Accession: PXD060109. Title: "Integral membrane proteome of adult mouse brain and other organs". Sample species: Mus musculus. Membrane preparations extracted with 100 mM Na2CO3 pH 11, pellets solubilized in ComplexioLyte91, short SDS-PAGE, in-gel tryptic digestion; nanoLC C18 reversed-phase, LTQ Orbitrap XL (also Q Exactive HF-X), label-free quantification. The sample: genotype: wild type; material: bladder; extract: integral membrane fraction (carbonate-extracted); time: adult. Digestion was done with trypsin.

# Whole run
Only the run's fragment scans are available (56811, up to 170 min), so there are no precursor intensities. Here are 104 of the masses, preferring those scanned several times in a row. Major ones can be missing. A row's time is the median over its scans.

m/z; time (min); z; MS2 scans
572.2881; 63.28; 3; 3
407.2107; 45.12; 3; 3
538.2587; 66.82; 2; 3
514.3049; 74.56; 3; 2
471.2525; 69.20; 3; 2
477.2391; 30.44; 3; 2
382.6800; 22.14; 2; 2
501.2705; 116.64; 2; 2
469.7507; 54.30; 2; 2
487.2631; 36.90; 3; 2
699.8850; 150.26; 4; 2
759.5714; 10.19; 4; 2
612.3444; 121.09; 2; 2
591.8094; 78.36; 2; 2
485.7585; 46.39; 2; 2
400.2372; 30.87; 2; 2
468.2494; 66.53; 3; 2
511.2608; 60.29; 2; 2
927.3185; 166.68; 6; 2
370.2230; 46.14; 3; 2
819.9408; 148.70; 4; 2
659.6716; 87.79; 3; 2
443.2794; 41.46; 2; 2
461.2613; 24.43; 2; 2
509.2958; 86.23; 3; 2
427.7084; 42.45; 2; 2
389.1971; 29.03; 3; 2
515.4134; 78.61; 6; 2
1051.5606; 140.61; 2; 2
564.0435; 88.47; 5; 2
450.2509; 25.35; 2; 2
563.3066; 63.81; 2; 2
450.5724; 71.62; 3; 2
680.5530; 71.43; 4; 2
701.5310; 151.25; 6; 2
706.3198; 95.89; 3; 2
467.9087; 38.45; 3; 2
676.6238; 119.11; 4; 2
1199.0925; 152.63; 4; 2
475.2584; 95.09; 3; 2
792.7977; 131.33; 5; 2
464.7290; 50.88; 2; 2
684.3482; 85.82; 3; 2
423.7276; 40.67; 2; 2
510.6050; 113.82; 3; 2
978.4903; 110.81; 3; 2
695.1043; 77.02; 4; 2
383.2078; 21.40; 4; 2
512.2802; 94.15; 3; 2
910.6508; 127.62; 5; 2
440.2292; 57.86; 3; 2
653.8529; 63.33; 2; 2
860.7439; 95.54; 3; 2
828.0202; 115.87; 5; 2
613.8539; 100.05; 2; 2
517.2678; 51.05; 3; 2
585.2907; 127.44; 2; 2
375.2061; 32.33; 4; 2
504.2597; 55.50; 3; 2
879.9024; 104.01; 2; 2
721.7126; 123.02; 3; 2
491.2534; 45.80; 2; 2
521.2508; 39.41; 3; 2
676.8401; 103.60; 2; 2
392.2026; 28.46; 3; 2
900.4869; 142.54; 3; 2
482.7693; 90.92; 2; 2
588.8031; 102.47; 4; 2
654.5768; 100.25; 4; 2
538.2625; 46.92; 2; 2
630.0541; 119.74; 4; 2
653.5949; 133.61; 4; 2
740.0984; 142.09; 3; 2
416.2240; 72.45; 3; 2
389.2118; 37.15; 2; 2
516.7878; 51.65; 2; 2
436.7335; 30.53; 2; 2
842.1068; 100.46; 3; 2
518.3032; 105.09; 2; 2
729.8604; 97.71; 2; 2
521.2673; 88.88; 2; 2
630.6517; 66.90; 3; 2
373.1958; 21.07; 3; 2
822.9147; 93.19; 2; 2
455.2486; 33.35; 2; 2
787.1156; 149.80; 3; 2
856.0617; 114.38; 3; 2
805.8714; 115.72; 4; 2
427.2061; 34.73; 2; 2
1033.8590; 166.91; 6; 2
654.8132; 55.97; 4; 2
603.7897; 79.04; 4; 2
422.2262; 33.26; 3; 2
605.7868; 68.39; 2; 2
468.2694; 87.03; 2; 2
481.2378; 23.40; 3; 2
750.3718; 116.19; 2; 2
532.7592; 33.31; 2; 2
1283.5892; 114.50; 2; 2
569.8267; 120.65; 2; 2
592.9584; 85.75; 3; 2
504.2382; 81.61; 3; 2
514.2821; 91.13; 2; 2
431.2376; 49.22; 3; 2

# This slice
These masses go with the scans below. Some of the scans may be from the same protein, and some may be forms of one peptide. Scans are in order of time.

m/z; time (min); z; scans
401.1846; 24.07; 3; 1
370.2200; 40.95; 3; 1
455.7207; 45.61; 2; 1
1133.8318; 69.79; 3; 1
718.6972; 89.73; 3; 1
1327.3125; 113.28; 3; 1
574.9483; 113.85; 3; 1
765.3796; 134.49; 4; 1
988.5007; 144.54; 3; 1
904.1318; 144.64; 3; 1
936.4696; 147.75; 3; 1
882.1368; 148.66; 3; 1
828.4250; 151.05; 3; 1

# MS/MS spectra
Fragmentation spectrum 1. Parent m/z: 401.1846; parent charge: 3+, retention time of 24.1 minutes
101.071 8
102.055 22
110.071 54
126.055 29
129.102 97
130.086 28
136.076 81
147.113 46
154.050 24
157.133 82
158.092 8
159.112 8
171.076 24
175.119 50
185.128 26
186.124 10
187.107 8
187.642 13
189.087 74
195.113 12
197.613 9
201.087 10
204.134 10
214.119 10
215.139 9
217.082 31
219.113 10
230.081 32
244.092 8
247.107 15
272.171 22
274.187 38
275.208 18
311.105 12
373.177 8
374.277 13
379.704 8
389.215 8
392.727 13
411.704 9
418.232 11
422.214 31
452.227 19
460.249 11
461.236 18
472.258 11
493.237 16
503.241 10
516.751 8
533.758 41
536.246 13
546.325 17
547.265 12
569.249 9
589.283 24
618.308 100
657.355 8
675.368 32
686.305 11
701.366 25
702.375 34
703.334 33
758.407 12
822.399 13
Call: SEYM(+15.99)EGDVKK
Conf.: firm
Protein: Aminopeptidase N (Anpep, P97449)
Peaks accounted for:
imm(E)	102.055
y1-H2O	129.102
y1-NH3	130.086
imm(Y)	136.076
y1	147.113
y3^2	187.642
a2	189.087
b2	217.082
y2	275.208
y3	374.277
y7-CH4SO^2	379.704
y7^2	411.704
y8-CH4SO^2	461.236
y8^2	493.237
y5	546.325
y6-H2O	657.355
y6	675.368
y7-CH4SO	758.407
y7	822.399

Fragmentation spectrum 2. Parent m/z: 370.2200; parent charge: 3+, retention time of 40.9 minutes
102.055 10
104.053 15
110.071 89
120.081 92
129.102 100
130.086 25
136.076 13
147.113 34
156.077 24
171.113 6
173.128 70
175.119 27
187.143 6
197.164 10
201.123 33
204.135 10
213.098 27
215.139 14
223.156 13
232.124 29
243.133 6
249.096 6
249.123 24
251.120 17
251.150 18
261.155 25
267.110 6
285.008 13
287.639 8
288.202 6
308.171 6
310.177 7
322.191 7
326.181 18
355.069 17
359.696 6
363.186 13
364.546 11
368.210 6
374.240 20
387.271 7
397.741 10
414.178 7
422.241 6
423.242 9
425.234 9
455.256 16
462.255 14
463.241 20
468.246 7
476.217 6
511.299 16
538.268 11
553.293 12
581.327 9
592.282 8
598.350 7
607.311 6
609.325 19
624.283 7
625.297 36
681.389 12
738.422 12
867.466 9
Call: KIENIHIGGK
Conf.: firm
Protein: AP-3 complex subunit beta-1 (Ap3b1, Q9Z1T1)
Peaks accounted for:
imm(E)	102.055
imm(H)	110.071
y1-H2O	129.102
y1-NH3	130.086
y1	147.113
y2	204.135
y3	261.155
HIG internal	308.171
b6-NH3^2	359.696
parent-NH3^3	364.546
b6^2	368.210
y4	374.240
y8-H2O^2	425.234
b4-NH3	468.246
y5	511.299
b5-NH3	581.327
b5	598.350
y7	738.422
y8	867.466

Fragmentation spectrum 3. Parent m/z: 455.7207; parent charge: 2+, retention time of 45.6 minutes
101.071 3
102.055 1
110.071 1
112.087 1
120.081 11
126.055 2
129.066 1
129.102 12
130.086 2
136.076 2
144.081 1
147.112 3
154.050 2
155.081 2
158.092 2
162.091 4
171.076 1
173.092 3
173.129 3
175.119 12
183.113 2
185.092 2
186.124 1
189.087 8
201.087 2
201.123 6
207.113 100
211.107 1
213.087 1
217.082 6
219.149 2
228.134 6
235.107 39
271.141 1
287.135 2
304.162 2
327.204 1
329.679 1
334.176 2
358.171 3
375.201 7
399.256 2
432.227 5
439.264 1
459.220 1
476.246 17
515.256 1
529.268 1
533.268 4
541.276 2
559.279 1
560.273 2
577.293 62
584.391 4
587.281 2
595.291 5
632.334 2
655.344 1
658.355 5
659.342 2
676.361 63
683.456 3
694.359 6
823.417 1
Call: SEVYGPMK
Conf.: good
Protein: Aminopeptidase N (Anpep, P97449)
Peaks accounted for:
imm(E)	102.055
y1-H2O	129.102
y1-NH3	130.086
imm(Y)	136.076
y1	147.112
a2	189.087
b2	217.082
y4	432.227
y5	595.291
y6	694.359

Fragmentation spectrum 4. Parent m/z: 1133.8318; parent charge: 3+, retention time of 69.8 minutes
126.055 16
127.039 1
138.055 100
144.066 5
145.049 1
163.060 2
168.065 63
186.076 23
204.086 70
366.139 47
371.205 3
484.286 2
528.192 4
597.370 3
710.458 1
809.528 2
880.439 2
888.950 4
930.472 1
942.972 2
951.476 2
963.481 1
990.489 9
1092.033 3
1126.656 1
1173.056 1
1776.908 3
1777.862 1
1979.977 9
Call: FTC(+57.02)N(+1622.58)QTTDVIIIHSK
Conf.: good
Protein: Aminopeptidase N (Anpep, P97449)
Peaks accounted for:
HexNAc fragment oxonium	138.055
HexNAc fragment oxonium	144.066
HexNAc-2H2O oxonium	168.065
HexNAc-H2O oxonium	186.076
HexNAc oxonium	204.086
HexHexNAc oxonium	366.139
y3	371.205
y4	484.286
Hex2HexNAc oxonium	528.192
y5	597.370
y6	710.458
y7	809.528
Y0^2	888.950
Y1^2	990.489
Y2^2	1092.033
y10	1126.656
Y3^2	1173.056
Y0	1776.908
Y1	1979.977

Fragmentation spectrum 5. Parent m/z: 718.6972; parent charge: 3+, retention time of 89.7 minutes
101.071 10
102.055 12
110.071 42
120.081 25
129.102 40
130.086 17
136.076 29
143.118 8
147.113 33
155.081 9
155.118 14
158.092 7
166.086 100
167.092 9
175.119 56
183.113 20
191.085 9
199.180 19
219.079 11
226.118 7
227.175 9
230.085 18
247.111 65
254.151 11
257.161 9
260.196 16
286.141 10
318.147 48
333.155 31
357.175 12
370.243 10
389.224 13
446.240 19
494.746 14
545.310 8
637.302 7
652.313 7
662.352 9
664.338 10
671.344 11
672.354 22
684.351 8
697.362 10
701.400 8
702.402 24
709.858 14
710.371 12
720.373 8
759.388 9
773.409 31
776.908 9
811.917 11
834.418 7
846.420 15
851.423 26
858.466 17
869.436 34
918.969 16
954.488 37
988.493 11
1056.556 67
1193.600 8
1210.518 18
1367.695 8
Call: VM(+15.99)AVDALASSHPLSSPADEIK
Conf.: firm
Protein: Aminopeptidase N (Anpep, P97449)
Peaks accounted for:
imm(E)	102.055
imm(H)	110.071
y1-H2O	129.102
y1-NH3	130.086
y1	147.113
b2-CH4SO	183.113
b2	247.111
b3-CH4SO	254.151
y2	260.196
AVD internal	286.141
b3	318.147
AVDA internal	357.175
y6	672.354
parent-CH4SO^3	697.362
y7	759.388
y16^2	811.917
y8	846.420
y17^2	869.436
y18^2	918.969
y19^2	954.488
y10	1056.556

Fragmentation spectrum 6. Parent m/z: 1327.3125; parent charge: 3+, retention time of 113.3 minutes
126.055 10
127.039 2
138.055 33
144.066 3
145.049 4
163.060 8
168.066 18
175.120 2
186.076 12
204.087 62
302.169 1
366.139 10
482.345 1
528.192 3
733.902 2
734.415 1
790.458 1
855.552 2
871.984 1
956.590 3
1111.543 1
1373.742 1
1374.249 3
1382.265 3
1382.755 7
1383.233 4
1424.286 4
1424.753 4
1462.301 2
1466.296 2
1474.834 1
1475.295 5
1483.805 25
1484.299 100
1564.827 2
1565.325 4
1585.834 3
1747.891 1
Call: VILRPYLTPNNQGLYIFQGN(+1216.42)STVR
Conf.: good
Protein: Aminopeptidase N (Anpep, P97449)
Peaks accounted for:
HexNAc fragment oxonium	138.055
HexNAc fragment oxonium	144.066
HexNAc-2H2O oxonium	168.066
y1	175.120
HexNAc-H2O oxonium	186.076
HexNAc oxonium	204.087
HexHexNAc oxonium	366.139
b4	482.345
Hex2HexNAc oxonium	528.192
b13^2	733.902
b14^2	790.458
b7	855.552
b15^2	871.984
b8	956.590
Y0^2	1382.265
Y0^2 isotope	1382.755
Y1^2	1483.805

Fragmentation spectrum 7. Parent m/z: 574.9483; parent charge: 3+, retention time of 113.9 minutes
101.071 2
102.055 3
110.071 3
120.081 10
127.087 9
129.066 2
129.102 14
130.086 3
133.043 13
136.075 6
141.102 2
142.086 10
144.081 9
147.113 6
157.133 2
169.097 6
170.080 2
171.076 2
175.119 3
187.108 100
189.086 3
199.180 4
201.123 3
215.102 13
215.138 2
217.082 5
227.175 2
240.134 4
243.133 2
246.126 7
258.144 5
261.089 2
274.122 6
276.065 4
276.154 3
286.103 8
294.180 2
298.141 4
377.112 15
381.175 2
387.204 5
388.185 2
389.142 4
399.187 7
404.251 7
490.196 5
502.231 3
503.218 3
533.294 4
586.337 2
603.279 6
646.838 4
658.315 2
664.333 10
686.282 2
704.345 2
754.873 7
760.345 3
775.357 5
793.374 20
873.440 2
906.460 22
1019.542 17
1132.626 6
Call: DVTDC(+57.02)LLIEMEKEK
Conf.: firm
Protein: Cytochrome P450 2E1 (Cyp2e1, Q05421)
Peaks accounted for:
imm(E)	102.055
y1-H2O	129.102
y1-NH3	130.086
imm(C(cam))	133.043
y1	147.113
a2	187.108
TD-CO internal	189.086
LL-CO internal	199.180
VT internal	201.123
b2	215.102
IE-CO internal	215.138
TD internal	217.082
LL internal	227.175
IE internal	243.133
C(+57.02)L-CO internal	246.126
y2-H2O	258.144
EM internal	261.089
C(+57.02)L internal	274.122
DC(+57.02) internal	276.065
y2	276.154
b3-H2O	298.141
TDC(+57.02) internal	377.112
C(+57.02)LL internal	387.204
y6-H2O^2	388.185
y3	404.251
TDC(+57.02)L internal	490.196
DC(+57.02)LL internal	502.231
IEME internal	503.218
y4	533.294
y10^2	646.838
y5	664.333
b6-H2O	686.282
y11^2	704.345
y12^2	754.873
y6-H2O	775.357
y6	793.374
y7	906.460
y8	1019.542
y9	1132.626

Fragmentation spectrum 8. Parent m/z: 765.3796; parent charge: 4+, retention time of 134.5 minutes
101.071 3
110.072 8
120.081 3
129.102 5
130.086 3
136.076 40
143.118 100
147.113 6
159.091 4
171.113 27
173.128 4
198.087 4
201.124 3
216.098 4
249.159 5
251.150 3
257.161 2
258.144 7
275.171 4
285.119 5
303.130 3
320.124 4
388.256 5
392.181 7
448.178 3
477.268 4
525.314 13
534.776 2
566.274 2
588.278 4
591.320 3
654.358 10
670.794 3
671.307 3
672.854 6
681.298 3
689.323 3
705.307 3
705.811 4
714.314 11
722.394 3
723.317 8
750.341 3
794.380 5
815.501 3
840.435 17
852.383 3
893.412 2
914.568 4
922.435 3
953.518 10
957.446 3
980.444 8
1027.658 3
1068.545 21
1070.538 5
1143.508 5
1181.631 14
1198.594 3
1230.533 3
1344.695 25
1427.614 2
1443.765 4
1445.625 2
Call: GLSSYLHTYQYSNTVYLDLWEHLQK
Conf.: firm
Protein: Aminopeptidase N (Anpep, P97449)
Peaks accounted for:
imm(Q)	101.071
imm(H)	110.072
y1-H2O	129.102
y1-NH3	130.086
imm(Y)	136.076
a2	143.118
y1	147.113
imm(W)	159.091
b2	171.113
LS-CO internal	173.128
NT-H2O internal	198.087
LS internal	201.124
NT internal	216.098
LH internal	251.150
y2-H2O	257.161
b3	258.144
y2	275.171
SNT-H2O internal	285.119
SNT internal	303.130
y3	388.256
YLD internal	392.181
y7^2	477.268
y4	525.314
y8^2	534.776
LWEH internal	566.274
y9^2	591.320
y5	654.358
y10^2	672.854
y11^2	722.394
y6	840.435
y7	953.518
y8	1068.545
y9	1181.631
y10	1344.695
y11	1443.765

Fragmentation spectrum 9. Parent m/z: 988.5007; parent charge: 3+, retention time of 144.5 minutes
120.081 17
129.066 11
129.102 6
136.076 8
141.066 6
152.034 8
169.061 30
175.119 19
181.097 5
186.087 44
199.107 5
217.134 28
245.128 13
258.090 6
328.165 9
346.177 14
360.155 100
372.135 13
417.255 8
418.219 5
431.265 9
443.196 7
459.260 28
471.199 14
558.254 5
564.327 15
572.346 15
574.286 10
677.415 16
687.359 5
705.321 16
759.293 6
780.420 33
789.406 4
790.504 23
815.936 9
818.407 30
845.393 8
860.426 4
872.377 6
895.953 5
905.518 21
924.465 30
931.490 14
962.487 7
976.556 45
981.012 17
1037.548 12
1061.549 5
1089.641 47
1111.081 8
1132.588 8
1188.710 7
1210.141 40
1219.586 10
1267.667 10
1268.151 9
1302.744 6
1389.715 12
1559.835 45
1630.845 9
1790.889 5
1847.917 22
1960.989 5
Call: GQPFDPTFLIGC(+57.02)APC(+57.02)NVIADILFNKR
Conf.: firm
Protein: Cytochrome P450 2E1 (Cyp2e1, Q05421)
Peaks accounted for:
imm(F)	120.081
b2-NH3	169.061
y1	175.119
PT-H2O internal	181.097
b2	186.087
PT internal	199.107
PF-CO internal	217.134
PF internal	245.128
PC(+57.02) internal	258.090
PTF-H2O internal	328.165
PTF internal	346.177
PFD internal	360.155
PC(+57.02)N internal	372.135
y3	417.255
FLIG internal	431.265
PTFL internal	459.260
PC(+57.02)NV internal	471.199
PFDPT internal	558.254
y4	564.327
PTFLI internal	572.346
y5	677.415
PFDPTF internal	705.321
y13^2	780.420
y6	790.504
y14^2	815.936
b8-H2O	872.377
y15^2	895.953
y7	905.518
y16^2	924.465
y8	976.556
y17^2	981.012
y18^2	1037.548
y9	1089.641
y19^2	1111.081
y10	1188.710
y21^2	1210.141
y22^2	1267.667
y11	1302.744
y24^2	1389.715
y13	1559.835
y14	1630.845
y15	1790.889
y16	1847.917
y17	1960.989

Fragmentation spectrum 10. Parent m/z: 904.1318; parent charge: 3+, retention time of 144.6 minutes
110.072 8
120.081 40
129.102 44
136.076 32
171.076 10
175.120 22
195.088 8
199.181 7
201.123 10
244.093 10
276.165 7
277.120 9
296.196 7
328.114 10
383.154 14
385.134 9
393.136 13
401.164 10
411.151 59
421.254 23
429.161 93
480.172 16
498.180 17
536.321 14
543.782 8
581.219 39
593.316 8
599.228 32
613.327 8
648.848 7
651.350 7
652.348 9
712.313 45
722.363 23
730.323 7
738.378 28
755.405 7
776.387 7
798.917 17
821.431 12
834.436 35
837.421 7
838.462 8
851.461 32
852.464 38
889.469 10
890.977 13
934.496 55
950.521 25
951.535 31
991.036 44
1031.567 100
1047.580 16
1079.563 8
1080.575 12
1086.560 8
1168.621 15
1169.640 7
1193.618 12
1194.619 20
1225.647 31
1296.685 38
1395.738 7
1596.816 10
Call: (-17.03)-QDTTSTIISIASNVAGHPLVWDFVR
Conf.: firm
Protein: Aminopeptidase N (Anpep, P97449)
Peaks accounted for:
imm(H)	110.072
imm(F)	120.081
y1	175.120
GH internal	195.088
IS internal	201.123
b3	328.114
a4	401.164
b4-H2O	411.151
y3	421.254
b4	429.161
b5-H2O	498.180
b6-H2O	599.228
y10^2	613.327
y11^2	648.848
b7-H2O	712.313
y5	722.363
b7	730.323
y13^2	755.405
y14^2	798.917
y6	821.431
y15^2	834.436
y16^2	890.977
y17^2	934.496
y18^2	991.036
y8	1031.567
y19^2	1047.580
y9	1168.621
y10	1225.647
y11	1296.685
y12	1395.738
y14	1596.816

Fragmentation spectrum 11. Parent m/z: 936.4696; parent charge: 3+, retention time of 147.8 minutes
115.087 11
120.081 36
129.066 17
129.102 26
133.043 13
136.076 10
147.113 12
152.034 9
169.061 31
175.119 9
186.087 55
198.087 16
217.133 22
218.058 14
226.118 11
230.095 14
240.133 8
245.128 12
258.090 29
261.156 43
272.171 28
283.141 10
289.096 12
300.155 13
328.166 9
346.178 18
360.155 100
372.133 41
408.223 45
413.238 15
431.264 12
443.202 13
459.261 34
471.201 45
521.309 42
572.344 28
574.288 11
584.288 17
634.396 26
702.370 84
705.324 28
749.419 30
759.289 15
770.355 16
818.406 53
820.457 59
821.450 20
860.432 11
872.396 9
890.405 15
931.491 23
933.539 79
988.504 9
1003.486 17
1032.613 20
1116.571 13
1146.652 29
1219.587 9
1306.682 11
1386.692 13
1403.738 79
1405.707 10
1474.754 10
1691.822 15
Compared with scan 9, the neutral mass is about 156.09 Da lighter. Shared peaks include scan 9's b2. Shifted by that mass: scan 9's y3 to 261.156 (y2 here), y4 to 408.223 (y3 here), y5 to 521.309 (y4 here), y6 to 634.396 (y5 here), y7 to 749.419 (y6 here).
Call: GQPFDPTFLIGC(+57.02)APC(+57.02)NVIADILFNK
Conf.: firm
Protein: Cytochrome P450 2E1 (Cyp2e1, Q05421)
Peaks accounted for:
imm(F)	120.081
y1-H2O	129.102
imm(C(cam))	133.043
y1	147.113
b2-NH3	169.061
b2	186.087
PF-CO internal	217.133
GC(+57.02) internal	218.058
QP internal	226.118
PC(+57.02)-CO internal	230.095
PF internal	245.128
PC(+57.02) internal	258.090
y2	261.156
b3	283.141
GC(+57.02)A internal	289.096
IAD internal	300.155
PTF-H2O internal	328.166
PTF internal	346.178
PFD internal	360.155
PC(+57.02)N internal	372.133
y3	408.223
IADI internal	413.238
FLIG internal	431.264
PTFL internal	459.261
PC(+57.02)NV internal	471.201
y4	521.309
PTFLI internal	572.344
PC(+57.02)NVI internal	584.288
y5	634.396
y12^2	702.370
PFDPTF internal	705.324
y6	749.419
y7	820.457
b8-H2O	872.396
b8	890.405
y8	933.539
b9	1003.486
y9	1032.613
b10	1116.571
y10	1146.652
y11	1306.682
y12	1403.738
y15	1691.822

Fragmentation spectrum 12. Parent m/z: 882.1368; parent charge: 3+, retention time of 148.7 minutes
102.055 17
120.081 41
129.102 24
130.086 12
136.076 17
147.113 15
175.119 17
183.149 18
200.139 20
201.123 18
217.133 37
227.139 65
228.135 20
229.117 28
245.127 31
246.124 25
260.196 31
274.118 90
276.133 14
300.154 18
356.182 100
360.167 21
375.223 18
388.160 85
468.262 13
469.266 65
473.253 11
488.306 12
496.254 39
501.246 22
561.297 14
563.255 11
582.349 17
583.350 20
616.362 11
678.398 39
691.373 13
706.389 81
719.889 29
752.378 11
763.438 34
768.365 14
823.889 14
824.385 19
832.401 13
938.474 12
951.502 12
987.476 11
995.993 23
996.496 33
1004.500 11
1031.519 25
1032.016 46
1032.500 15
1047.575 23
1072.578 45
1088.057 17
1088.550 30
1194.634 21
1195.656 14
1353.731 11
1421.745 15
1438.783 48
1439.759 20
Call: SWNLPPGPFPIPFFGNIFQLDLK
Conf.: firm
Protein: Cytochrome P450 2E1 (Cyp2e1, Q05421)
Peaks accounted for:
imm(F)	120.081
y1-H2O	129.102
y1-NH3	130.086
y1	147.113
a2	246.124
y2	260.196
b2	274.118
a3	360.167
y3	375.223
b3	388.160
a4	473.253
y4	488.306
PPGPF internal	496.254
b4	501.246
y5	616.362
y12^2	719.889
b7	752.378
y6	763.438
b8-NH3	832.401
b9	996.496
y9	1047.575
y19^2	1072.578
y10	1194.634
y12-NH3	1421.745
y12	1438.783

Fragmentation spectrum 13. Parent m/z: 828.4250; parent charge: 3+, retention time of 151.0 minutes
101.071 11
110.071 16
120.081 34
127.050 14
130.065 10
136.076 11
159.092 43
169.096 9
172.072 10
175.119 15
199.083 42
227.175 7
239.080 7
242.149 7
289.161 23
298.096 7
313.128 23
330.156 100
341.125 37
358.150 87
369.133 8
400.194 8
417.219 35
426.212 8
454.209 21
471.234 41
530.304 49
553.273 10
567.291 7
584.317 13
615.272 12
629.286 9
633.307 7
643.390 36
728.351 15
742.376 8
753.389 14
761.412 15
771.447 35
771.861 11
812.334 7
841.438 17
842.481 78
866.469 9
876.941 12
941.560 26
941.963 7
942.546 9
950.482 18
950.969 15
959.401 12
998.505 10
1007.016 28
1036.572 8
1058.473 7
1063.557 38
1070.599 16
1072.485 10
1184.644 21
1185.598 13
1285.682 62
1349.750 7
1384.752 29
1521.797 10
Call: (+57.02)-NWLLFAC(+57.02)HVTNEVAQLIQGGR
Conf.: tentative
Protein: Mitochondrial pyruvate carrier 1 (Mpc1, P63030), if the peptide is right
Peaks accounted for:
imm(Q)	101.071
imm(H)	110.071
imm(F)	120.081
imm(W)	159.092
b1	172.072
y1	175.119
LL internal	227.175
QL internal	242.149
y3	289.161
C(+57.02)H internal	298.096
a2	330.156
b2-NH3	341.125
b2	358.150
AC(+57.02)H internal	369.133
y4-NH3	400.194
y4	417.219
b3-NH3	454.209
b3	471.234
y5	530.304
b4-NH3	567.291
b4	584.317
y6	643.390
y14^2	761.412
y7	771.447
b12^2	771.861
y8	842.481
y16^2	876.941
y9	941.560
y17-NH3^2	941.963
y17^2	950.482
y18-NH3^2	998.505
y18^2	1007.016
y19^2	1063.557
y10	1070.599
y11	1184.644
y12	1285.682
y13	1384.752
y14	1521.797

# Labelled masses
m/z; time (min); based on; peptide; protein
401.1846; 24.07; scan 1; SEYM(+15.99)EGDVKK; Anpep
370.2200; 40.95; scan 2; KIENIHIGGK; Ap3b1
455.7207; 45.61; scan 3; SEVYGPMK; Anpep
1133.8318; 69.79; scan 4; FTC(+57.02)N(+1622.58)QTTDVIIIHSK; Anpep
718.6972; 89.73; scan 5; VM(+15.99)AVDALASSHPLSSPADEIK; Anpep
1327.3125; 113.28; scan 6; VILRPYLTPNNQGLYIFQGN(+1216.42)STVR; Anpep
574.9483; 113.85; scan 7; DVTDC(+57.02)LLIEMEKEK; Cyp2e1
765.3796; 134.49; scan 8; GLSSYLHTYQYSNTVYLDLWEHLQK; Anpep
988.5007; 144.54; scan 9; GQPFDPTFLIGC(+57.02)APC(+57.02)NVIADILFNKR; Cyp2e1
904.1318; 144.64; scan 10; (-17.03)-QDTTSTIISIASNVAGHPLVWDFVR; Anpep
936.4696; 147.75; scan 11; GQPFDPTFLIGC(+57.02)APC(+57.02)NVIADILFNK; Cyp2e1
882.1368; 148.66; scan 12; SWNLPPGPFPIPFFGNIFQLDLK; Cyp2e1
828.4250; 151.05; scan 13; (+57.02)-NWLLFAC(+57.02)HVTNEVAQLIQGGR (uncertain); Mpc1, if the peptide is right

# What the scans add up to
- Scans 1, 3, 4, 5, 6, 8 and 10: 7 peptides of Aminopeptidase N (Anpep, P97449). These scans cover residues 87-125, 196-205, 442-462, 498-522, 711-718 and 856-880 of its 966 residues.
- Scans 7, 9, 11 and 12: 4 peptides of Cytochrome P450 2E1 (Cyp2e1, Q05421). These scans cover residues 29-51, 163-188 and 264-277 of its 493 residues.